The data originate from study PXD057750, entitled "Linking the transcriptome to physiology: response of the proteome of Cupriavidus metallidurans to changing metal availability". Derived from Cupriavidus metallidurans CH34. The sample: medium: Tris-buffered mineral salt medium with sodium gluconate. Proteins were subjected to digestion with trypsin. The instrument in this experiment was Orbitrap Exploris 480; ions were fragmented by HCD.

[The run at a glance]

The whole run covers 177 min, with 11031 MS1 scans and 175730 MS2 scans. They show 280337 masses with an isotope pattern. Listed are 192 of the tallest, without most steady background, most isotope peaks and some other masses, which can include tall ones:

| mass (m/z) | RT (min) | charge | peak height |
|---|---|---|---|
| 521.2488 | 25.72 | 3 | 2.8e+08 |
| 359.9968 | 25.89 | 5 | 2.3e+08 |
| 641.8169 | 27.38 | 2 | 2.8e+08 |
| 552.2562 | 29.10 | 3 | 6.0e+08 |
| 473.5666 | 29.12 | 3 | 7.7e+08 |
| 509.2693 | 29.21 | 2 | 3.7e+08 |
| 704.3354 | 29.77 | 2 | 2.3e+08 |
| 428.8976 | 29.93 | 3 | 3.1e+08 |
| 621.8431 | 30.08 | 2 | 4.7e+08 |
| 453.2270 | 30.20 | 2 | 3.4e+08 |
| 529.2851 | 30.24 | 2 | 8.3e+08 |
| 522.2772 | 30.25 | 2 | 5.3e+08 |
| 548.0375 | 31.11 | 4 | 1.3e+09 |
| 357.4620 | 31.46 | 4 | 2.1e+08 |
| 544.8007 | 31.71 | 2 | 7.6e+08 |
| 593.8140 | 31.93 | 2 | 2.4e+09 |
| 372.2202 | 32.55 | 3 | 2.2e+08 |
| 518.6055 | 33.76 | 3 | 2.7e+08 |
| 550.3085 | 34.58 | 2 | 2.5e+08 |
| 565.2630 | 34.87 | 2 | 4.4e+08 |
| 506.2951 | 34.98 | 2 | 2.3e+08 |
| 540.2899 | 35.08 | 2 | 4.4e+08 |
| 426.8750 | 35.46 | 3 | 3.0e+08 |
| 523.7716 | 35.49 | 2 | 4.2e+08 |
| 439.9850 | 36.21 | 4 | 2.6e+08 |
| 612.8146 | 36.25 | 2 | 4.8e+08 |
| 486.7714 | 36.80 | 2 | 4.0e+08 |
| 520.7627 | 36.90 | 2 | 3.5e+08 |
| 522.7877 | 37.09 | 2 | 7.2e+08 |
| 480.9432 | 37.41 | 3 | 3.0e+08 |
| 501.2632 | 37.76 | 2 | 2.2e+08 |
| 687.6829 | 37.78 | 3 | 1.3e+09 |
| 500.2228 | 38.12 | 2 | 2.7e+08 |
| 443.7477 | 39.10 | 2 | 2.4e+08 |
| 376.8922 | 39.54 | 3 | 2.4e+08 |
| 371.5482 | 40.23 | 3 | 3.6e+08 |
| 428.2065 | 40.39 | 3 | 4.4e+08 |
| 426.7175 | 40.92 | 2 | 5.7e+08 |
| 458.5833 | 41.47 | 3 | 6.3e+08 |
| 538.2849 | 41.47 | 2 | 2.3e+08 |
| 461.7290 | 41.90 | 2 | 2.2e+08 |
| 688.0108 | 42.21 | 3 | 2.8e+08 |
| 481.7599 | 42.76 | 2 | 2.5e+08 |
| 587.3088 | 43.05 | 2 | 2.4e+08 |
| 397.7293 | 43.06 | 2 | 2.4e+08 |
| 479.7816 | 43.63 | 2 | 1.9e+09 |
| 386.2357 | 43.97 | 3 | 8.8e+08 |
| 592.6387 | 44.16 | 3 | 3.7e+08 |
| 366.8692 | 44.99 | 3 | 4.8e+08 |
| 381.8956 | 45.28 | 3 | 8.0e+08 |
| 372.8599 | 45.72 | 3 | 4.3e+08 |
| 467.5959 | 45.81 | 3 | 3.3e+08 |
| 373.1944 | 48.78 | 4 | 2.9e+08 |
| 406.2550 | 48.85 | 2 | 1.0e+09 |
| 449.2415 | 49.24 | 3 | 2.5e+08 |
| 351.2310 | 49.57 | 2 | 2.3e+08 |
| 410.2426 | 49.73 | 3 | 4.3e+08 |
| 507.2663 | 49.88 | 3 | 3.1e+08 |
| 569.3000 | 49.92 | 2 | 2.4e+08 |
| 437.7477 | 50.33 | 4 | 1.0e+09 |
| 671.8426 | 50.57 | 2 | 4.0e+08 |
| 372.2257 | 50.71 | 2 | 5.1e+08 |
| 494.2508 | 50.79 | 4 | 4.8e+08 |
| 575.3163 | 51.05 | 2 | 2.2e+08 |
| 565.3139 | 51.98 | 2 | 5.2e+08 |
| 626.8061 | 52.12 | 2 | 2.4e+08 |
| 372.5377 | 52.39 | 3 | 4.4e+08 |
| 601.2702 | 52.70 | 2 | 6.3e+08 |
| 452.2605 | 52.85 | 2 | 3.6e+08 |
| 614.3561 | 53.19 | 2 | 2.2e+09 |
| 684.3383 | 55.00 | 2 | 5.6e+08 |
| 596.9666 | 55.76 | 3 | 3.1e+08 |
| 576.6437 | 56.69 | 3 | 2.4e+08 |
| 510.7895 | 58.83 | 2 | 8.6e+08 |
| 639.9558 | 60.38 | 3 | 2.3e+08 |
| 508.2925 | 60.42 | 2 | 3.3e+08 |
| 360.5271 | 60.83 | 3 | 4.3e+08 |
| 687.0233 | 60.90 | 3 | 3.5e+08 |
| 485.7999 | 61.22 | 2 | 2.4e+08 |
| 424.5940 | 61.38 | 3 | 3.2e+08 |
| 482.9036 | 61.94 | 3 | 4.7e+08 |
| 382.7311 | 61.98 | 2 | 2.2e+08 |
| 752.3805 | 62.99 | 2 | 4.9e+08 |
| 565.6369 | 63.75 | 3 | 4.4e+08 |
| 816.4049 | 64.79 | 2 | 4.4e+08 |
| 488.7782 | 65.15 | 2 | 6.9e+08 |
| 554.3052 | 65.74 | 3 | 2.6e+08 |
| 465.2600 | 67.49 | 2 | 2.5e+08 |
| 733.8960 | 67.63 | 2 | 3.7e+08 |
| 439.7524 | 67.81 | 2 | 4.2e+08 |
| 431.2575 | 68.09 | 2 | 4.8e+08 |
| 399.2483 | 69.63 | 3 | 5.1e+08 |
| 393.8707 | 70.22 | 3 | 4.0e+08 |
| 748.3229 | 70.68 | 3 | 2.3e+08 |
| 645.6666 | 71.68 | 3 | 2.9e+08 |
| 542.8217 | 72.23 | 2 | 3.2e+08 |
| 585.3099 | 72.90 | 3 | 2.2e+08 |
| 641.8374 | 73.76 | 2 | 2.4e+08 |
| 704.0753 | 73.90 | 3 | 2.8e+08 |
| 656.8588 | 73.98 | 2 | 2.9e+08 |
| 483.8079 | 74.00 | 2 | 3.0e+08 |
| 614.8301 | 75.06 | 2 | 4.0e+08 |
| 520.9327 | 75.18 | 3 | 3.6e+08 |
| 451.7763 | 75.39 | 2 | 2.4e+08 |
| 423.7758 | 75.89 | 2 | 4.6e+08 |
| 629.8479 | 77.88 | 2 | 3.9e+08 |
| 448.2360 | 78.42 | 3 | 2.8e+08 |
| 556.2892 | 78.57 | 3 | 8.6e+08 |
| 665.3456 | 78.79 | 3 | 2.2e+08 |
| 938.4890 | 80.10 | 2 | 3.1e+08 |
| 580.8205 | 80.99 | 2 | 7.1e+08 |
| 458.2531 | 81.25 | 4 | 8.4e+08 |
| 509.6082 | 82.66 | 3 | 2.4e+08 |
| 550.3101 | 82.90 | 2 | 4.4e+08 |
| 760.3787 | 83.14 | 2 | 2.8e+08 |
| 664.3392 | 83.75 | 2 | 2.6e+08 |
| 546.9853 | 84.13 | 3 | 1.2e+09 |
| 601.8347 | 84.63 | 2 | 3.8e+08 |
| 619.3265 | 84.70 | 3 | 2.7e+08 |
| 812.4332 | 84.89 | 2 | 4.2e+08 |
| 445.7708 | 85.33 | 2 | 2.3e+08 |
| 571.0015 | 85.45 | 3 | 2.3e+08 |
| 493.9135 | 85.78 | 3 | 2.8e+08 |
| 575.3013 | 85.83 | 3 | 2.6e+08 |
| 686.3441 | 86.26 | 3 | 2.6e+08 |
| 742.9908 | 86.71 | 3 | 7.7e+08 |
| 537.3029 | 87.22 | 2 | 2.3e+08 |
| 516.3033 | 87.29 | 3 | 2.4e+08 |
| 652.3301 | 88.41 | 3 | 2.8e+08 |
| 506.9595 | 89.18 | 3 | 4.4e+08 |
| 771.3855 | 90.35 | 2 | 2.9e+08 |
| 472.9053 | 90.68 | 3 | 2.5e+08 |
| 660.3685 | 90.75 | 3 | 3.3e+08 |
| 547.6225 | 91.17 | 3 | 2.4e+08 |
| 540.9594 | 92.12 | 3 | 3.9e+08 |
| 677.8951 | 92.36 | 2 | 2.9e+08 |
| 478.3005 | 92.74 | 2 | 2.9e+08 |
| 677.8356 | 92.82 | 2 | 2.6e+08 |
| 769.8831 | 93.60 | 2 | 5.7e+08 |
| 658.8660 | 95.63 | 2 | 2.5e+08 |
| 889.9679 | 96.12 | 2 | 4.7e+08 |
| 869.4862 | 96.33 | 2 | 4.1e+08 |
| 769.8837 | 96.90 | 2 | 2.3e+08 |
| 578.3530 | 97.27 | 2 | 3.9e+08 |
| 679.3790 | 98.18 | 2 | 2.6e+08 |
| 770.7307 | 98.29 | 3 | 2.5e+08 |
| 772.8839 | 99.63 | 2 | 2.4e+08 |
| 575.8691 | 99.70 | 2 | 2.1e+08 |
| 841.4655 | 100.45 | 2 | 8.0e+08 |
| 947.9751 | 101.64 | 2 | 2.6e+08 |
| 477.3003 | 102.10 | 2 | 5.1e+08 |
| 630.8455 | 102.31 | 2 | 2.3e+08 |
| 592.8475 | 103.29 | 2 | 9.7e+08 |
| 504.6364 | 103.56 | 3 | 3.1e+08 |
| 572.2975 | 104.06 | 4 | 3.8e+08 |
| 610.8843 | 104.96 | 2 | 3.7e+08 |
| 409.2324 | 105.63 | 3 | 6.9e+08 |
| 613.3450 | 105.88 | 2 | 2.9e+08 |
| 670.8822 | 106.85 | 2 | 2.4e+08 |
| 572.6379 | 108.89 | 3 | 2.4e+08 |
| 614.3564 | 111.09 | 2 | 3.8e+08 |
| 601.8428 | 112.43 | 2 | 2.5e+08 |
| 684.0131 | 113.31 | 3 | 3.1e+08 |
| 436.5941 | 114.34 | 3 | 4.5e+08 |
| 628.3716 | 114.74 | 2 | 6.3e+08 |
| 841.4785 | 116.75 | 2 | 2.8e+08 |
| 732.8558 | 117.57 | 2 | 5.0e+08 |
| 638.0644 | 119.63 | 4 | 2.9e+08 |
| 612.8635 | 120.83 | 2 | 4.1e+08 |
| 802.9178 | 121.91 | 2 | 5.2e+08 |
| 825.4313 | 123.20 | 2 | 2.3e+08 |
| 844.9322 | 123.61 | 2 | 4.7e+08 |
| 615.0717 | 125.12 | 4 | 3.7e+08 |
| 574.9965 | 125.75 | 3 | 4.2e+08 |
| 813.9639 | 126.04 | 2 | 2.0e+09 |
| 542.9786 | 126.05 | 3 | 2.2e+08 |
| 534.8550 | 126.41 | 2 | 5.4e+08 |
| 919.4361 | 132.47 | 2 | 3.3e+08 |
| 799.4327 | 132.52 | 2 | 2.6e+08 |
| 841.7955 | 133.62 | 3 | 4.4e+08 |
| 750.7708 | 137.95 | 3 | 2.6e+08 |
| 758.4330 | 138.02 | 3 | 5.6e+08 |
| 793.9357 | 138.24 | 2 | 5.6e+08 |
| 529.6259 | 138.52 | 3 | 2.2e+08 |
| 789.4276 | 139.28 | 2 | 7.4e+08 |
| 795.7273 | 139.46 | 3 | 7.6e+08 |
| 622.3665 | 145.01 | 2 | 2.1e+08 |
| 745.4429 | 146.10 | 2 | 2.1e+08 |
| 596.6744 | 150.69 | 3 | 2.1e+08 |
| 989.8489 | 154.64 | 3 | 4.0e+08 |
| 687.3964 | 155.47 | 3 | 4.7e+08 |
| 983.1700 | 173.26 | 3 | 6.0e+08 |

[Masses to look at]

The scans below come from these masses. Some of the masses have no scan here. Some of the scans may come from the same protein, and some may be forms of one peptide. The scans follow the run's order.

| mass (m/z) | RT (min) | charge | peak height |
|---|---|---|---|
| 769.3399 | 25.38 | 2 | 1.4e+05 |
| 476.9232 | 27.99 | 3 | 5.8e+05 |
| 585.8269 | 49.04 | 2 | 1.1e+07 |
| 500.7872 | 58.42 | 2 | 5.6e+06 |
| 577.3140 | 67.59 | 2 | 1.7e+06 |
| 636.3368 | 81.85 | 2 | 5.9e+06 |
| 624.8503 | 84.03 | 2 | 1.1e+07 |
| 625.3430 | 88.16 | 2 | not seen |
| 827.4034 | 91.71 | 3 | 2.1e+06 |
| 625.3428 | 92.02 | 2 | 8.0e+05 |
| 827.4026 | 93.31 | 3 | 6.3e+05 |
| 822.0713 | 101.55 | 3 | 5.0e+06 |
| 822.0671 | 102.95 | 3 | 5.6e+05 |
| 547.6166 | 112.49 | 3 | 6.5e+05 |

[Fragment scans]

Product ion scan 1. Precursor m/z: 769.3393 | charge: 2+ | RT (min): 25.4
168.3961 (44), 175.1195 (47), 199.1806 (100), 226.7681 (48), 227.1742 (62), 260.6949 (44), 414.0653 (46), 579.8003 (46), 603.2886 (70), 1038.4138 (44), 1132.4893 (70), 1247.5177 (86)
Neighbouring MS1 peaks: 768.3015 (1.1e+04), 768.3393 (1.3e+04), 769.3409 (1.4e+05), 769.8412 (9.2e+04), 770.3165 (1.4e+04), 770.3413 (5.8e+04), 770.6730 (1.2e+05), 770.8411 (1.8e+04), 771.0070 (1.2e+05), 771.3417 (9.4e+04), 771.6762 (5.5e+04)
Annotation:
- 175.1195: y1
- 603.2886: y5
- 1038.4138: y8
- 227.1742: b2
- 199.1806: a2
Rank 1: ILDSAC[Carbamidomethyl]QM[Oxidation]GNQER - strong

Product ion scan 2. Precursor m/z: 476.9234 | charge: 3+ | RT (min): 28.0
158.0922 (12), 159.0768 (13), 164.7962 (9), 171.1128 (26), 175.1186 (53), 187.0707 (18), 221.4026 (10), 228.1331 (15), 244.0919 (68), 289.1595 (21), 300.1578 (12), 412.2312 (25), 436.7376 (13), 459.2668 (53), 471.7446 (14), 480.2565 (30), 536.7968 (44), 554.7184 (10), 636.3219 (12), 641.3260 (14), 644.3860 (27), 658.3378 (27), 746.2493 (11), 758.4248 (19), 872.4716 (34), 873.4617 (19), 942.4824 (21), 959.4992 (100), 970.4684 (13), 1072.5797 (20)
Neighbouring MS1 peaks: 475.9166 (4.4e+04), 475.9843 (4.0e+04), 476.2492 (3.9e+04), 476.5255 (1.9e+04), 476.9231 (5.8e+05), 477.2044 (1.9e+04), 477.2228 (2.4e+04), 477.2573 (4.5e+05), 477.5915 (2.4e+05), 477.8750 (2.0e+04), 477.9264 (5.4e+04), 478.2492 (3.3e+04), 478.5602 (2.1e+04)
Annotation:
- 175.1186: y1
- 289.1595: y2
- 459.2668: y4
- 644.3860: y5
- 758.4248: y6
- 872.4716: y7
- 436.7376: y7++
- 959.4992: y8
- 480.2565: y8++
- 1072.5797: y9
- 536.7968: y9++
- 658.3378: y12++
- 171.1128: b2
- 228.1331: b3
- 158.0922: y1-NH3
- 942.4824: y8-NH3
- 471.7446: y8-NH3++
- 159.0768: internal GE-CO
- 187.0707: internal GE
- 244.0919: internal GGE
Rank 1: IGGELSNNK[Carbamidomethyl]GINR - moderate

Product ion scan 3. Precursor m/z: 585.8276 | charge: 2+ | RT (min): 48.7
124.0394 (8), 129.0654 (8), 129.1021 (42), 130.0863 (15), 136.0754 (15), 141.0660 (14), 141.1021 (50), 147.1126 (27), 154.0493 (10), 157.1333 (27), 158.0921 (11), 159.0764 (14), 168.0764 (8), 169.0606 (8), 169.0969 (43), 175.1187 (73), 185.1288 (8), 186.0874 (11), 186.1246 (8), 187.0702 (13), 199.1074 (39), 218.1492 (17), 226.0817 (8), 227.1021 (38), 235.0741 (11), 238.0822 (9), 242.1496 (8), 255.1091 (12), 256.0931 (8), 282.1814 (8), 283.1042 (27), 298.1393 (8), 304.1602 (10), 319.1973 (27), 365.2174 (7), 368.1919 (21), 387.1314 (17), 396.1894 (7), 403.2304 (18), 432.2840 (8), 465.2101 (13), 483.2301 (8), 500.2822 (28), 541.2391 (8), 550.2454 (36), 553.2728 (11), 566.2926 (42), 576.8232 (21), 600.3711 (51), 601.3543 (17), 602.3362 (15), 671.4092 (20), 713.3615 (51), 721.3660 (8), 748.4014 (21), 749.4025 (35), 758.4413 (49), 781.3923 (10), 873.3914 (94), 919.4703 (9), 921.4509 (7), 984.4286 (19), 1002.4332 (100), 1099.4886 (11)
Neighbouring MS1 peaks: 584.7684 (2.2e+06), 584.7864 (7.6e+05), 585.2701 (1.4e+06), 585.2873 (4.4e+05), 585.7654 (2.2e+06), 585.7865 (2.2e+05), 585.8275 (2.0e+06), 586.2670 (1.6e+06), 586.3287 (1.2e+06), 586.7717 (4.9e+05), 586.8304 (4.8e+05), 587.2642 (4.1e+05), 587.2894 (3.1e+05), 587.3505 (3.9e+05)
Annotation:
- 147.1126: y1
- 218.1492: y2
- 319.1973: y3
- 432.2840: y4
- 600.3711: y6
- 671.4092: y7
- 758.4413: y8
- 186.0874: b2
- 129.1021: y1-H2O
- 130.0863: y1-NH3
- 168.0764: b2-H2O
- 169.0606: b2-NH3
- 226.0817: b3-NH3
- 283.1042: b4-NH3
- 396.1894: b5-NH3
- 553.2728: b7-H2O
- 721.3660: b9-H2O
- 158.0921: a2
- 576.8232: parent-H2O++
- 282.1814: internal PAL
Rank 1: QGGGLSAPALTAK - very strong
Probable second peptide in the scan: APEC[Carbamidomethyl]FYVER/2 at m/z 585.76, with b2 169.0969, y1 175.1187, b3 298.1393, y2 304.1602, y3 403.2304, y4 566.2926, y5 713.3615, y6 873.3914, y7 1002.4332, y8 1099.4886

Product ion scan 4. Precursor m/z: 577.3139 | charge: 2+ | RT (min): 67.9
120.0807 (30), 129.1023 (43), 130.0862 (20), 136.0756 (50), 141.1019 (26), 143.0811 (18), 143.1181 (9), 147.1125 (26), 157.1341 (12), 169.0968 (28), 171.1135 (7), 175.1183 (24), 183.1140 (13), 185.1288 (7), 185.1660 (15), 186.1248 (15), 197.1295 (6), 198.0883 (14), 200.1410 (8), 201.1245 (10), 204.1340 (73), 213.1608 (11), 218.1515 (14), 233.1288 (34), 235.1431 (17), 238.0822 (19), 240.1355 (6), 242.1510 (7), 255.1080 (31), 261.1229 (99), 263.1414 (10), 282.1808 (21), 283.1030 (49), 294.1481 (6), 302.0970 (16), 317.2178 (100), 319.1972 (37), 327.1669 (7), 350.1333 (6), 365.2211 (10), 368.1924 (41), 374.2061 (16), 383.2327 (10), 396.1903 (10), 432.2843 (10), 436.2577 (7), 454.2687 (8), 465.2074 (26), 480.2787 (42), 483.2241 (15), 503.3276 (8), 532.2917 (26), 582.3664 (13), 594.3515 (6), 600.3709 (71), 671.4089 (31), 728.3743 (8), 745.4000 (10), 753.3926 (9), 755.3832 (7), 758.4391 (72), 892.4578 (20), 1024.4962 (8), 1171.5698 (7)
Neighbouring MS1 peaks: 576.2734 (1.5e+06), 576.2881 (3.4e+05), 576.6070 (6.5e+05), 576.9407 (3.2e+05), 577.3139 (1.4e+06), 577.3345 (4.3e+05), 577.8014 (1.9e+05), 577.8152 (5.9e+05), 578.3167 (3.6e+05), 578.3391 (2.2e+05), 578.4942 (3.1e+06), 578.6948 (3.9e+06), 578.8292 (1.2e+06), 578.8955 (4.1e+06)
Compared with scan 3, the neutral mass is about 17.03 Da lighter. Recurring here: scan 3's y1, y2, y3, y4, y6, y7 and y8.
Annotation:
- 147.1125: y1
- 218.1515: y2
- 319.1972: y3
- 432.2843: y4
- 503.3276: y5
- 600.3709: y6
- 671.4089: y7
- 758.4391: y8
- 436.2577: y9++
- 283.1030: b4
- 396.1903: b5
- 483.2241: b6
- 129.1023: y1-H2O
- 130.0862: y1-NH3
- 200.1410: y2-H2O
- 201.1245: y2-NH3
- 582.3664: y6-H2O
- 465.2074: b6-H2O
- 198.0883: a3
- 255.1080: a4
- 368.1924: a5
- 240.1355: internal APA
- 282.1808: internal PAL
- 327.1669: internal SAPA
- 454.2687: internal PALTA
Rank 1: [Gln->pyro-Glu]-QGGGLSAPALTAK - very strong

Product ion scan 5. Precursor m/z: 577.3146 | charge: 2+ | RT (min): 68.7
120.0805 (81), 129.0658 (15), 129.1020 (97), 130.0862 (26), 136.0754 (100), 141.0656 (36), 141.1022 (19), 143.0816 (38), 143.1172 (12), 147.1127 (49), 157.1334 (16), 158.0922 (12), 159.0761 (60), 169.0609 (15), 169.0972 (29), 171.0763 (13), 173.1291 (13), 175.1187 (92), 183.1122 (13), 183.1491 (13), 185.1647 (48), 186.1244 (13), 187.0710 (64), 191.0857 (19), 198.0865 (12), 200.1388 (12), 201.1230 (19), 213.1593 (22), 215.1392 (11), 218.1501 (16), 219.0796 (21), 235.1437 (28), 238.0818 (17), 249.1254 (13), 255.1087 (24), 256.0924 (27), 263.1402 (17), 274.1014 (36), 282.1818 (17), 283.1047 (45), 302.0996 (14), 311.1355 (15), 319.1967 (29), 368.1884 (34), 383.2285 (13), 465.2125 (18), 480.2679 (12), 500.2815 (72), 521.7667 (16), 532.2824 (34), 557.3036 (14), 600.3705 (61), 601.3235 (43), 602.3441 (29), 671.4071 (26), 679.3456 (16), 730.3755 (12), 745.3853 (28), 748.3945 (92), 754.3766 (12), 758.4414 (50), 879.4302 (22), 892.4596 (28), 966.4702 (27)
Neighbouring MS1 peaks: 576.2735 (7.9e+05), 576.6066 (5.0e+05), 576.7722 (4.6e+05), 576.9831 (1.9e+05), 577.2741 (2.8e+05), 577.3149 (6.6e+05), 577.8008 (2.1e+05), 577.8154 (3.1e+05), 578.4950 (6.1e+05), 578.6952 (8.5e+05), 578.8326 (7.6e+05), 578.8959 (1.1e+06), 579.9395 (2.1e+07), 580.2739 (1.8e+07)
Same precursor as scan 4. The peaks in common include that scan's b4, y1, y2, y3, y6, y7 and y8.
Annotation:
- 147.1127: y1
- 218.1501: y2
- 319.1967: y3
- 600.3705: y6
- 671.4071: y7
- 758.4414: y8
- 169.0609: b2
- 283.1047: b4
- 129.1020: y1-H2O
- 130.0862: y1-NH3
- 200.1388: y2-H2O
- 201.1230: y2-NH3
- 465.2125: b6-H2O
- 141.0656: a2
- 198.0865: a3
- 255.1087: a4
- 282.1818: internal PAL
- 383.2285: internal PALT
Rank 1: [Gln->pyro-Glu]-QGGGLSAPALTAK - very strong

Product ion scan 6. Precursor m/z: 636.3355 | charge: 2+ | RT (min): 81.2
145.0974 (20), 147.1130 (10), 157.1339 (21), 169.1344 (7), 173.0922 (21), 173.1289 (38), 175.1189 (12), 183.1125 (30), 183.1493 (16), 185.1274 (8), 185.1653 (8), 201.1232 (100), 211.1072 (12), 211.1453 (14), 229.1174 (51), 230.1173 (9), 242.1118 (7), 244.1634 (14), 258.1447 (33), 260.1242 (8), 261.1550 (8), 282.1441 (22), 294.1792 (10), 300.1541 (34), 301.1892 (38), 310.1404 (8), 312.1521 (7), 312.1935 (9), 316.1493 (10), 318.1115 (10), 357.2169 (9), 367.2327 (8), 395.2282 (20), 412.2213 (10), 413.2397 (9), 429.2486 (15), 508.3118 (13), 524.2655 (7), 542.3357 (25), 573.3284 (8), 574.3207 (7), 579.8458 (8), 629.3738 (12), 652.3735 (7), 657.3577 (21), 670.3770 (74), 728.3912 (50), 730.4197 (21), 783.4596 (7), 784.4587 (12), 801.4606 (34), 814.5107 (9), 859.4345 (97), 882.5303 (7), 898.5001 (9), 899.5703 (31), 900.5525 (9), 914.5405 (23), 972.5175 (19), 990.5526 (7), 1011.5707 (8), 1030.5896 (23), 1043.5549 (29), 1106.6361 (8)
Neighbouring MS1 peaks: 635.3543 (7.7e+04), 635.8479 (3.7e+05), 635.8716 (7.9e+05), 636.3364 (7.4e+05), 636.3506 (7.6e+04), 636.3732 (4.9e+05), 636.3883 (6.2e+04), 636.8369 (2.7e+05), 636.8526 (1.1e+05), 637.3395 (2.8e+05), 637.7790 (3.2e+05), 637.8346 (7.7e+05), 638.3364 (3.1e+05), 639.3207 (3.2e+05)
Annotation:
- 147.1130: y1
- 244.1634: y2
- 301.1892: y3
- 429.2486: y4
- 542.3357: y5
- 657.3577: y6
- 728.3912: y7
- 859.4345: y8
- 972.5175: y9
- 1043.5549: y10
- 229.1174: b2
- 300.1541: b3
- 413.2397: b4
- 412.2213: y4-NH3
- 211.1072: b2-H2O
- 282.1441: b3-H2O
- 395.2282: b4-H2O
- 201.1232: a2
- 157.1339: internal AI-CO
- 185.1274: internal AI
- 318.1115: internal MAD
Rank 1: EVAIMADLQGPK - very strong
Probable second peptide in the scan: TASLDIPPDLTK/2 at m/z 635.85, with b2 173.0922, b3 260.1242, y5 573.3284, y6 670.3770, y7 783.4596, y9 1011.5707

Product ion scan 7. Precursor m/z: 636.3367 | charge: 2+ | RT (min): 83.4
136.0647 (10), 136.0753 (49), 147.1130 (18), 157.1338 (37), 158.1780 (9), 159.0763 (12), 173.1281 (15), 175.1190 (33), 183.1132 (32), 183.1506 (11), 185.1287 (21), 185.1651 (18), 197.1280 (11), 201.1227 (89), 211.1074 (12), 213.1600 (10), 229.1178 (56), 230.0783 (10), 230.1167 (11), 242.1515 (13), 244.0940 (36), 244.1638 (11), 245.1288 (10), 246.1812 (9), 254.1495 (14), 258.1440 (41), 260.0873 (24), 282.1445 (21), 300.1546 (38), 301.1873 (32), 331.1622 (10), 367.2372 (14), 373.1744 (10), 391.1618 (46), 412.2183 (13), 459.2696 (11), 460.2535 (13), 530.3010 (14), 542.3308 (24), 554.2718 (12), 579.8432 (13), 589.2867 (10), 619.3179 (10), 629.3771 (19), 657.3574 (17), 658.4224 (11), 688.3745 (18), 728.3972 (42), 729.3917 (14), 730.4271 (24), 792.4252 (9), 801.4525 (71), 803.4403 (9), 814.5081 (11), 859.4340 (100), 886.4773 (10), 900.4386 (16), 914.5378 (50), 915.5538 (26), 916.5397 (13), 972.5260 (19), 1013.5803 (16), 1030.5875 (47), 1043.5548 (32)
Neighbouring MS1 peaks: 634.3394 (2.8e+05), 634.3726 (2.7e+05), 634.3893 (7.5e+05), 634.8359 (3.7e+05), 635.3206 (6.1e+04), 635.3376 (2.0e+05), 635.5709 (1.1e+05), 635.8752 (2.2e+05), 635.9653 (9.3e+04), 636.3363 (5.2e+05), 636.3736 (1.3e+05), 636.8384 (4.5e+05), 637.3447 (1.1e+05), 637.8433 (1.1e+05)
Same precursor as scan 6, but 2 min later. The peaks in common include that scan's y2, y3, y5, y6, y7, y8, y9 and y10.
Annotation:
- 147.1130: y1
- 244.1638: y2
- 301.1873: y3
- 542.3308: y5
- 657.3574: y6
- 728.3972: y7
- 859.4340: y8
- 972.5260: y9
- 1043.5548: y10
- 229.1178: b2
- 300.1546: b3
- 412.2183: y4-NH3
- 211.1074: b2-H2O
- 282.1445: b3-H2O
- 201.1227: a2
Rank 1: EVAIMADLQGPK - very strong

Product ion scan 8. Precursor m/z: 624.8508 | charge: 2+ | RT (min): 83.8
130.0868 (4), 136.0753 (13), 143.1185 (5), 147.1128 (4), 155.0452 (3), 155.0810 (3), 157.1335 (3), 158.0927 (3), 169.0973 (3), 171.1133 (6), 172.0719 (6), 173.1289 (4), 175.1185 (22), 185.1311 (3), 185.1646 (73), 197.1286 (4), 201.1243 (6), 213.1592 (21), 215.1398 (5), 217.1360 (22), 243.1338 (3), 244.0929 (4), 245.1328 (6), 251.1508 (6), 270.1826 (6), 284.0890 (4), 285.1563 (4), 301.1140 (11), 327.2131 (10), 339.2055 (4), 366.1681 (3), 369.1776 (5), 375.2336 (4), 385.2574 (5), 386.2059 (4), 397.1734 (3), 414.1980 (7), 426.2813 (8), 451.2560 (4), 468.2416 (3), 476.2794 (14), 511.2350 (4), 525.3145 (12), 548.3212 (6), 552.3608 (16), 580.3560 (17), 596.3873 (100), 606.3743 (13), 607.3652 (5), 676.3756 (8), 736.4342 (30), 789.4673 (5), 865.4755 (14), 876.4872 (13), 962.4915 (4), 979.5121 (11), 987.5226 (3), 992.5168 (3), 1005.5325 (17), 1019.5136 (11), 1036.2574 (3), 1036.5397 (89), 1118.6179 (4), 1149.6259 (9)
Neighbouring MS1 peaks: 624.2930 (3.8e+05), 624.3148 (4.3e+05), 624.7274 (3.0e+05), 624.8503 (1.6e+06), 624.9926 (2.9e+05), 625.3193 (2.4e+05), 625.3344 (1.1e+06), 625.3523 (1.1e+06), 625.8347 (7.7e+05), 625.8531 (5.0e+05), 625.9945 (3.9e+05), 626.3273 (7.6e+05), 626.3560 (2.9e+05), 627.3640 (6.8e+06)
Annotation:
- 175.1185: y1
- 375.2336: y3
- 476.2794: y4
- 736.4342: y6
- 865.4755: y7
- 979.5121: y8
- 1036.5397: y9
- 1149.6259: y10
- 213.1592: b2
- 270.1826: b3
- 158.0927: y1-NH3
- 962.4915: y8-NH3
- 1019.5136: y9-NH3
- 185.1646: a2
- 143.1185: internal LG-CO
- 171.1133: internal LG
- 172.0719: internal GN
- 173.1289: internal TV-CO
- 201.1243: internal TV
- 215.1398: internal EI-CO
- 243.1338: internal EI
- 244.0929: internal NE
- 285.1563: internal LGN
- 301.1140: internal GNE
- 414.1980: internal LGNE
Rank 1: VLGNEIFTTVR - very strong

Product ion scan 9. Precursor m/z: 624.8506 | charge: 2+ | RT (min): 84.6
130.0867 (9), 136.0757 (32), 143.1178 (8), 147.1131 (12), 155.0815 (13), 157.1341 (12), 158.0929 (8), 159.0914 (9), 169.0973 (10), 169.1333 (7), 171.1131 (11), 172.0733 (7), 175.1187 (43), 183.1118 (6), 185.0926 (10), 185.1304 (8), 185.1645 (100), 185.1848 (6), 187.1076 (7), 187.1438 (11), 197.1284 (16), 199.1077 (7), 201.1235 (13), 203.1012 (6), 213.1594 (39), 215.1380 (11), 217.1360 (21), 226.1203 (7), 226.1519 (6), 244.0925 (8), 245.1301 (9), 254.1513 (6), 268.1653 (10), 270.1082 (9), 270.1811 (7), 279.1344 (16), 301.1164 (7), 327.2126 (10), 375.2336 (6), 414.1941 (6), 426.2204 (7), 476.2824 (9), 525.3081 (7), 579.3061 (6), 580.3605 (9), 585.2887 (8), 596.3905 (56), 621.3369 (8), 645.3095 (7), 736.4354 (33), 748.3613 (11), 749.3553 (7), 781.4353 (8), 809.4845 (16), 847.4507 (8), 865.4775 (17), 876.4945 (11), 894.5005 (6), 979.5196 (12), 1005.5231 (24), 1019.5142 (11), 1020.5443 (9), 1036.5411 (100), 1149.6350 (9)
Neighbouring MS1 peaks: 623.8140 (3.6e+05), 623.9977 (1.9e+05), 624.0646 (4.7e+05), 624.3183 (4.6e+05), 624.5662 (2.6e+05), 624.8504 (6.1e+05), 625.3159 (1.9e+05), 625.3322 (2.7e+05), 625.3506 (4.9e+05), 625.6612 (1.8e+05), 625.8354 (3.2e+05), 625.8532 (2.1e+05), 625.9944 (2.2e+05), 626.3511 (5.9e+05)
Same precursor as scan 8. Shared peaks include that scan's y1, y3, y4, y6, y7, y8, y9 and y10.
Annotation:
- 175.1187: y1
- 375.2336: y3
- 476.2824: y4
- 736.4354: y6
- 865.4775: y7
- 979.5196: y8
- 1036.5411: y9
- 1149.6350: y10
- 213.1594: b2
- 270.1811: b3
- 158.0929: y1-NH3
- 1019.5142: y9-NH3
- 185.1645: a2
- 143.1178: internal LG-CO
- 171.1131: internal LG
- 172.0733: internal GN
- 183.1118: internal TV-H2O
- 185.0926: internal TT-H2O
- 201.1235: internal TV
- 203.1012: internal TT
- 244.0925: internal NE
- 301.1164: internal GNE
Rank 1: VLGNEIFTTVR - very strong

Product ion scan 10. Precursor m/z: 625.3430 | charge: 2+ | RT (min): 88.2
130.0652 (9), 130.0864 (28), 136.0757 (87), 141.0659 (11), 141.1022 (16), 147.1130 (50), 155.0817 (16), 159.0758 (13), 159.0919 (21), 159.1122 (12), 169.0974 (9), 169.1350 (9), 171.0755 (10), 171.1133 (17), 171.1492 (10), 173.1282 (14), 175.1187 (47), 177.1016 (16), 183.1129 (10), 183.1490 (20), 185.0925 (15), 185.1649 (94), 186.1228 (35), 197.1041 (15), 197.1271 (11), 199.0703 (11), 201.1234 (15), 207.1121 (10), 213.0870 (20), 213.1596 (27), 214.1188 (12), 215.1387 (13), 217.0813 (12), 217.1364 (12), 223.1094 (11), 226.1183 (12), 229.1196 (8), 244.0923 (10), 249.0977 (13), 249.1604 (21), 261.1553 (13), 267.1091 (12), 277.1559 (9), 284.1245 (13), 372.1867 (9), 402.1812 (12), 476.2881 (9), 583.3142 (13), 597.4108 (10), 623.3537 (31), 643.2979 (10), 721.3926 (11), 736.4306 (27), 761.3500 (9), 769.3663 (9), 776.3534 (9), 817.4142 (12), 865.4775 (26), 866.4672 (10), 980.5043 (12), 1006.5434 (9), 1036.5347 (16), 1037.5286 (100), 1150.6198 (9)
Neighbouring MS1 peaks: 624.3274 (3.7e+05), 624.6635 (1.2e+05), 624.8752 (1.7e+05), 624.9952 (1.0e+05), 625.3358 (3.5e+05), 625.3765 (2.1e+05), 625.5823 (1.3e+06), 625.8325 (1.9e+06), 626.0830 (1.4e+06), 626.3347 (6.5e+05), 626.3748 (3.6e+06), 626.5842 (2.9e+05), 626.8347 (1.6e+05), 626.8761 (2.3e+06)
Compared with scan 8, this peptide measures about 0.98 Da heavier. Shared peaks include scan 8's b2, y1, y4, y6 and y7. Shifted by that mass: that scan's y8 to 980.5043, y9 to 1037.5286, y10 to 1150.6198.
Annotation:
- 175.1187: y1
- 476.2881: y4
- 623.3537: y5
- 736.4306: y6
- 865.4775: y7
- 980.5043: y8
- 1037.5286: y9
- 1150.6198: y10
- 213.1596: b2
- 185.1649: a2
Rank 1: VLGN[Deamidated]EIFTTVR - very strong

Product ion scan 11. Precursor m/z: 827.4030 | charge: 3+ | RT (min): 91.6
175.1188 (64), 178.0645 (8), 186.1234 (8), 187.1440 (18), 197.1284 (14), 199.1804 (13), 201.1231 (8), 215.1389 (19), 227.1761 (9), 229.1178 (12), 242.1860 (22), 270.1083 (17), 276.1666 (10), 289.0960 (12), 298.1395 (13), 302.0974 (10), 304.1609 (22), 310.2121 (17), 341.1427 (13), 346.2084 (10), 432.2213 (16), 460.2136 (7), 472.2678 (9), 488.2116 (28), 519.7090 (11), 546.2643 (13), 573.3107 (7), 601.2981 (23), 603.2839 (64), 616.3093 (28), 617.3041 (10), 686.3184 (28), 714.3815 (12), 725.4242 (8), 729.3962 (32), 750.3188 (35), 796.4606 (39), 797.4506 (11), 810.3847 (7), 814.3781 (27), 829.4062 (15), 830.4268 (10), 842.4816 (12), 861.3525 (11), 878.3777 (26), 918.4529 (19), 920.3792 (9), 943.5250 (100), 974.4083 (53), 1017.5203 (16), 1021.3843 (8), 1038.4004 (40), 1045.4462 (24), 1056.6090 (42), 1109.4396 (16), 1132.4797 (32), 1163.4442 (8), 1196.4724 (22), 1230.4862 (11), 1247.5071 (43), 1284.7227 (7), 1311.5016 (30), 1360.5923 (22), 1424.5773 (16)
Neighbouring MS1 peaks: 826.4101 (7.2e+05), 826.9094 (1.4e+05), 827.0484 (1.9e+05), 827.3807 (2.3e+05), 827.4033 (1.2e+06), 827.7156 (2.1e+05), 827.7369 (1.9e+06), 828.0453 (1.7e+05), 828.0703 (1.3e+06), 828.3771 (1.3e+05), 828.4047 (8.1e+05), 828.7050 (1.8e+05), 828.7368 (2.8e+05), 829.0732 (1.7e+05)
Relative to scan 1, this peptide measures about 942.52 Da heavier. Recurring here: that scan's y1, y5 and y8.
Annotation:
- 175.1188: y1
- 304.1609: y2
- 432.2213: y3
- 546.2643: y4
- 603.2839: y5
- 750.3188: y6
- 878.3777: y7
- 1038.4004: y8
- 519.7090: y8++
- 1109.4396: y9
- 1196.4724: y10
- 1311.5016: y11
- 1424.5773: y12
- 215.1389: b2
- 725.4242: b7
- 796.4606: b8
- 943.5250: b9
- 472.2678: b9++
- 1056.6090: b10
- 1284.7227: b12
- 686.3184: y6-CH4SO
- 814.3781: y7-CH4SO
- 861.3525: y7-NH3
- 974.4083: y8-CH4SO
- 1021.3843: y8-NH3
- 1045.4462: y9-CH4SO
- 1132.4797: y10-CH4SO
- 1247.5071: y11-CH4SO
- 1360.5923: y12-CH4SO
- 197.1284: b2-H2O
- 310.2121: b3-H2O
- 187.1440: a2
- 199.1804: internal IL-CO
- 201.1231: internal LD-CO
- 227.1761: internal IL
- 229.1178: internal LD
- 242.1860: internal LK
- 270.1083: internal PGD
- 289.0960: internal C[Carbamidomethyl]Q
- 341.1427: internal PGDA
- 488.2116: internal PGDAF
- 601.2981: internal PGDAFI
Rank 1: ITLKPGDAFILDSAC[Carbamidomethyl]QM[Oxidation]GNQER - very strong

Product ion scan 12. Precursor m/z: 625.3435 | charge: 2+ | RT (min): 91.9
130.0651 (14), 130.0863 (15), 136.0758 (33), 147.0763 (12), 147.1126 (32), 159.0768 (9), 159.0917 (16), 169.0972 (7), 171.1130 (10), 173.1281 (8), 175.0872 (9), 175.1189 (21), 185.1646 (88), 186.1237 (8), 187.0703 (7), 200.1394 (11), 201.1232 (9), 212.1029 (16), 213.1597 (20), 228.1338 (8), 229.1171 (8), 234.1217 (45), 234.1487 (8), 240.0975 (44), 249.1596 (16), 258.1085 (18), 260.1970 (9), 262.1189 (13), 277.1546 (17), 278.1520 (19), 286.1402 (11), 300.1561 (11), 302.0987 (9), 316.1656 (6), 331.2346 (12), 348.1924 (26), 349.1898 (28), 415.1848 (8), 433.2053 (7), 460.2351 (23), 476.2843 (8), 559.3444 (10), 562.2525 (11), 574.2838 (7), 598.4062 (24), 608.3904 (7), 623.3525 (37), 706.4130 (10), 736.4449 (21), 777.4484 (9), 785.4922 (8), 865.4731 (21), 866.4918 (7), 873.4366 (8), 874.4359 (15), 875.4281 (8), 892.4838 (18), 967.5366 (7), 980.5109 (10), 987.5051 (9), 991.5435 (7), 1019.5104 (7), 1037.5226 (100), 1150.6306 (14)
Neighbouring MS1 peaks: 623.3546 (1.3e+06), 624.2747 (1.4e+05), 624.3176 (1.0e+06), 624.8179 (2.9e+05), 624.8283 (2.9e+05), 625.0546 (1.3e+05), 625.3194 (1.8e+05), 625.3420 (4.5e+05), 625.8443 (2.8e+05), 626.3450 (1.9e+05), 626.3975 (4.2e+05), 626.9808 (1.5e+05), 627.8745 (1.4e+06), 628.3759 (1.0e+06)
The same precursor as scan 10, but 4 min later. Shared peaks include that scan's y1, y4, y5, y6, y7, y8, y9 and y10.
Annotation:
- 175.1189: y1
- 476.2843: y4
- 623.3525: y5
- 736.4449: y6
- 865.4731: y7
- 980.5109: y8
- 1037.5226: y9
- 1150.6306: y10
- 213.1597: b2
- 1019.5104: y9-H2O
- 185.1646: a2
- 286.1402: internal LGN[Deamidated]
- 302.0987: internal GN[Deamidated]E
- 415.1848: internal LGN[Deamidated]E
Rank 1: VLGN[Deamidated]EIFTTVR - very strong

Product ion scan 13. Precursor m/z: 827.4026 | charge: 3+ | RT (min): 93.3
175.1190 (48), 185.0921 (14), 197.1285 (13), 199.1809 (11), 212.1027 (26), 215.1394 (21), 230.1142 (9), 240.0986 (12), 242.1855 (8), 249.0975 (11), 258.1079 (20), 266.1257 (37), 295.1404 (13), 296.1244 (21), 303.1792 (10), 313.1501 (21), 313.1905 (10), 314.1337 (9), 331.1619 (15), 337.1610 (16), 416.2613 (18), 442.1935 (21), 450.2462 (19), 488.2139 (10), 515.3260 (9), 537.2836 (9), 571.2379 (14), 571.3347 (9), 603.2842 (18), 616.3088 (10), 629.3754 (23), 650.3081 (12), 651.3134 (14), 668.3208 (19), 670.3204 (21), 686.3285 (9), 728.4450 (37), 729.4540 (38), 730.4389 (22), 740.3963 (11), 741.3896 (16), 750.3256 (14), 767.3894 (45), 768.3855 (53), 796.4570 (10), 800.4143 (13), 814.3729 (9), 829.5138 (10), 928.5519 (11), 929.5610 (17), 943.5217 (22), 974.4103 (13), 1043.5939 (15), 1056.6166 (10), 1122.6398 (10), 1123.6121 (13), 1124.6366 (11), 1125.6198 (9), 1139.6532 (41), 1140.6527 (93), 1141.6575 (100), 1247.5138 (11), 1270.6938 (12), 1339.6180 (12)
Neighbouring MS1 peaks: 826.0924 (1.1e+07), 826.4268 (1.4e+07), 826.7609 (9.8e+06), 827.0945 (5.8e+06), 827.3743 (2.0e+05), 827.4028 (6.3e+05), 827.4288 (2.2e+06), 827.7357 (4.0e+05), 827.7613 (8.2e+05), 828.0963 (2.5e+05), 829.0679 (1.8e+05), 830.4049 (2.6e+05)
The same precursor as scan 11, but 2 min later. The peaks in common include that scan's b2, b8, b9, b10, y1, y5 and y6.
Annotation:
- 175.1190: y1
- 603.2842: y5
- 750.3256: y6
- 215.1394: b2
- 796.4570: b8
- 943.5217: b9
- 1056.6166: b10
- 974.4103: y8-CH4SO
- 1247.5138: y11-CH4SO
- 197.1285: b2-H2O
Rank 1: ITLKPGDAFILDSAC[Carbamidomethyl]QM[Oxidation]GNQER - strong
Probable second peptide in the scan: HQAISMVPSEQEPNTVVNVLQR/3 at m/z 826.09, with b2 266.1257, y2 303.1792, b3 337.1610, y3 416.2613, b4 450.2462, y5 629.3754, b6 668.3208, y6 728.4450, b7 767.3894, y8 928.5519, y10 1139.6532

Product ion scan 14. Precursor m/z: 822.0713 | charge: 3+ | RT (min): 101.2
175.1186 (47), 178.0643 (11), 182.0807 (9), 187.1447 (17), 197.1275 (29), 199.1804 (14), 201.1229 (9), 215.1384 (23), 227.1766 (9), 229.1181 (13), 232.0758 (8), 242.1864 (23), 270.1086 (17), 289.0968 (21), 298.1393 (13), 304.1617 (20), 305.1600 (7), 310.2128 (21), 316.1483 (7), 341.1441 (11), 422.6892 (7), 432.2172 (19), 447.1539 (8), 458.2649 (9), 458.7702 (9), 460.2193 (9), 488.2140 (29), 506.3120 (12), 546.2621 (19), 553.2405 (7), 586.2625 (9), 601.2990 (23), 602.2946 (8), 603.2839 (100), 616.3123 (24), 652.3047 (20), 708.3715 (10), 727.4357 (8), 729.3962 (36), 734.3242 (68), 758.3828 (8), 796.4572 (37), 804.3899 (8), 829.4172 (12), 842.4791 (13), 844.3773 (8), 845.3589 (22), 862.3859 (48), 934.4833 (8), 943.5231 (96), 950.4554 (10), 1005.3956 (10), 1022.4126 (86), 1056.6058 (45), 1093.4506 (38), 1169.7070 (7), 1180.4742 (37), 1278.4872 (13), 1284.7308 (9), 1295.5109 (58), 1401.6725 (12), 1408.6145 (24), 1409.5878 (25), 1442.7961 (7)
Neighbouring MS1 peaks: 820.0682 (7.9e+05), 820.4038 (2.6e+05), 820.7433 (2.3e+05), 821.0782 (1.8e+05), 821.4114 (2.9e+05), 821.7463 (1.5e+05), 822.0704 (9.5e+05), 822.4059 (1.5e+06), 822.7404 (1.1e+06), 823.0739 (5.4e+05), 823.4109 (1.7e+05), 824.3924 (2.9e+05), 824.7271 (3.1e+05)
Against scan 13, the neutral mass is about 15.99 Da lighter. The peaks in common include that scan's b2, b8, b9, b10, y1 and y5. Shifted by that mass: that scan's y6 to 734.3242.
Annotation:
- 175.1186: y1
- 304.1617: y2
- 432.2172: y3
- 546.2621: y4
- 603.2839: y5
- 734.3242: y6
- 862.3859: y7
- 1022.4126: y8
- 1093.4506: y9
- 1180.4742: y10
- 1295.5109: y11
- 215.1384: b2
- 796.4572: b8
- 943.5231: b9
- 1056.6058: b10
- 1284.7308: b12
- 1442.7961: b14
- 586.2625: y5-NH3
- 844.3773: y7-H2O
- 845.3589: y7-NH3
- 422.6892: y7-H2O++
- 1005.3956: y8-NH3
- 1278.4872: y11-NH3
- 197.1275: b2-H2O
- 310.2128: b3-H2O
- 187.1447: a2
- 199.1804: internal IL-CO
- 201.1229: internal LD-CO
- 227.1766: internal IL
- 229.1181: internal LD
- 232.0758: internal AC[Carbamidomethyl]
- 242.1864: internal LK
- 270.1086: internal PGD
- 289.0968: internal C[Carbamidomethyl]Q
- 298.1393: internal LDS-H2O
- 316.1483: internal LDS
- 341.1441: internal PGDA
- 488.2140: internal PGDAF
- 601.2990: internal PGDAFI
Rank 1: ITLKPGDAFILDSAC[Carbamidomethyl]QMGNQER - very strong

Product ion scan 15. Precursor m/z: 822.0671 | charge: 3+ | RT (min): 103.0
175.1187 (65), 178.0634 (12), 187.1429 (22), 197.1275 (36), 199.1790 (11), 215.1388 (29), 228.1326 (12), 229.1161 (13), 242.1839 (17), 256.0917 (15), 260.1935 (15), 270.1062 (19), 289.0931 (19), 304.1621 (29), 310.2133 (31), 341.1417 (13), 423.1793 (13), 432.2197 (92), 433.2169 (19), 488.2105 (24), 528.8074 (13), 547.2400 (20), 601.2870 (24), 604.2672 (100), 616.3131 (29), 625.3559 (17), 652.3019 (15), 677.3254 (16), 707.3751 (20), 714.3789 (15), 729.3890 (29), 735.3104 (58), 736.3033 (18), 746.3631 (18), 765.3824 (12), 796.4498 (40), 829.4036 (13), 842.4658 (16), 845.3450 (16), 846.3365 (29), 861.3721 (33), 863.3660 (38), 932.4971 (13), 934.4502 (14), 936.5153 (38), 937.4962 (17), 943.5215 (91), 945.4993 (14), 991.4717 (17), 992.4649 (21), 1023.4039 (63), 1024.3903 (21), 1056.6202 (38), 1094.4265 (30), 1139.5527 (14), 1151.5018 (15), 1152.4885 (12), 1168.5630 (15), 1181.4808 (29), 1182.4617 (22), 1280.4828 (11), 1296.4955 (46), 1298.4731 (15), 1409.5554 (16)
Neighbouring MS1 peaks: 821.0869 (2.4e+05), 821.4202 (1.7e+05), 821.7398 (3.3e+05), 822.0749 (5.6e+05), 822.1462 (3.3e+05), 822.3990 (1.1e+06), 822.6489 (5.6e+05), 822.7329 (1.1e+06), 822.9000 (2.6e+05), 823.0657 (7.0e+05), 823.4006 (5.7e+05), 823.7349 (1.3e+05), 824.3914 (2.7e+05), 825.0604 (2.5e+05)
Same precursor as scan 14, but 2 min later. Shared peaks include scan 14's b2, b8, b9, b10, y1, y2 and y3.
Annotation:
- 175.1187: y1
- 304.1621: y2
- 432.2197: y3
- 215.1388: b2
- 796.4498: b8
- 943.5215: b9
- 1056.6202: b10
- 528.8074: b10++
- 845.3450: y7-NH3
- 423.1793: y7-NH3++
- 197.1275: b2-H2O
- 310.2133: b3-H2O
- 187.1429: a2
- 270.1062: internal PGD
- 488.2105: internal PGDAF
Rank 1: ITLKPGDAFILDSAC[Carbamidomethyl]QMGNQER - strong

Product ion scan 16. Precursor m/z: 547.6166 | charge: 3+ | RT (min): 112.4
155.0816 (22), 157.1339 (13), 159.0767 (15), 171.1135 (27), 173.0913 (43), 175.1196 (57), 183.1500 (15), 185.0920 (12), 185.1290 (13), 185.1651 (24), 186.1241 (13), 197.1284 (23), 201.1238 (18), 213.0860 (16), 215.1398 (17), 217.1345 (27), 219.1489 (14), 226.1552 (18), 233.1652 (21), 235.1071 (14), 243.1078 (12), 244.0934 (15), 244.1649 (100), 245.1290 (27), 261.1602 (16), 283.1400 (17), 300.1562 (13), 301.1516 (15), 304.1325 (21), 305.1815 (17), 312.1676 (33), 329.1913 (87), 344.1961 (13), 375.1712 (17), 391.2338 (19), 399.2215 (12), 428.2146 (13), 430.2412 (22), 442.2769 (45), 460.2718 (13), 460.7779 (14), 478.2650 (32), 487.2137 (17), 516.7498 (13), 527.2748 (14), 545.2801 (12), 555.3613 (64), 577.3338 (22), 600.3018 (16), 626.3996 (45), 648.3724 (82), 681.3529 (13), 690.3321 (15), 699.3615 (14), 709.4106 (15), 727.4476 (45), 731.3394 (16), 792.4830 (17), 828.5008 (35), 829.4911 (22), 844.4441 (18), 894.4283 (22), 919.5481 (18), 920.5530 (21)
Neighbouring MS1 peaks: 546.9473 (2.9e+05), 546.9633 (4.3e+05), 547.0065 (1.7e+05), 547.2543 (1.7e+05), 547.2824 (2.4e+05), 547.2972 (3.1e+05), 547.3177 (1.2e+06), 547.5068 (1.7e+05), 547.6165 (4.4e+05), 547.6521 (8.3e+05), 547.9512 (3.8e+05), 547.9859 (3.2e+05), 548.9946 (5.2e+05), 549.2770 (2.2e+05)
Annotation:
- 244.1649: y2
- 391.2338: y3
- 478.2650: y4
- 577.3338: y5
- 648.3724: y6
- 173.0913: b2
- 304.1325: b3
- 375.1712: b4
- 545.2801: b6
- 731.3394: b8
- 226.1552: y2-H2O
- 155.0816: b2-H2O
- 244.0934: internal GAD
Rank 1: TAMALGADYVAVSFPK - very strong
Probable second peptide in the scan: ATQADIVITTALIPGR/3 at m/z 547.32, with y1 175.1196, b3 301.1516, y3 329.1913, y4 442.2769, b5 487.2137, y5 555.3613, b6 600.3018, y6 626.3996, y7 727.4476

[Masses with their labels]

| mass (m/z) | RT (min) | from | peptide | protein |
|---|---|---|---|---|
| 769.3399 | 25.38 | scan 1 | ILDSAC[Carbamidomethyl]QM[Oxidation]GNQER | pykA1 |
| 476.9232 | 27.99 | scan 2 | IGGELSNNK[Carbamidomethyl]GINR (uncertain) | pykA1, if the peptide is right |
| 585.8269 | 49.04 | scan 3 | QGGGLSAPALTAK | pykA1 |
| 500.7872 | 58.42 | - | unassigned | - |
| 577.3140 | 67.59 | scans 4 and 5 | [Gln->pyro-Glu]-QGGGLSAPALTAK | pykA1 |
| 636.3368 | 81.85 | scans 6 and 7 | EVAIMADLQGPK | pykA1 |
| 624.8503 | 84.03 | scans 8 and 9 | VLGNEIFTTVR | pykA1 |
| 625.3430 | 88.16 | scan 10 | VLGN[Deamidated]EIFTTVR | pykA1 |
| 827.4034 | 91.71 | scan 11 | ITLKPGDAFILDSAC[Carbamidomethyl]QM[Oxidation]GNQER | pykA1 |
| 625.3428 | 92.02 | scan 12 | VLGN[Deamidated]EIFTTVR | pykA1 |
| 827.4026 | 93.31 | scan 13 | ITLKPGDAFILDSAC[Carbamidomethyl]QM[Oxidation]GNQER | pykA1 |
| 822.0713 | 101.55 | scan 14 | ITLKPGDAFILDSAC[Carbamidomethyl]QMGNQER | pykA1 |
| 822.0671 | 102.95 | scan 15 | ITLKPGDAFILDSAC[Carbamidomethyl]QMGNQER | pykA1 |
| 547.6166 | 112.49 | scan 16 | TAMALGADYVAVSFPK | pykA1 |

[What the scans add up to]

- Scans 1, 3, 4, 5, 6, 7, 8, 9, 10, 11, 12, 13, 14, 15 and 16: 6 peptides of Pyruvate kinase (pykA1, Q1LR38). These scans cover residues 61-72, 83-104, 136-146, 160-172 and 179-194 of its 479 residues. Scan 2 may belong here too.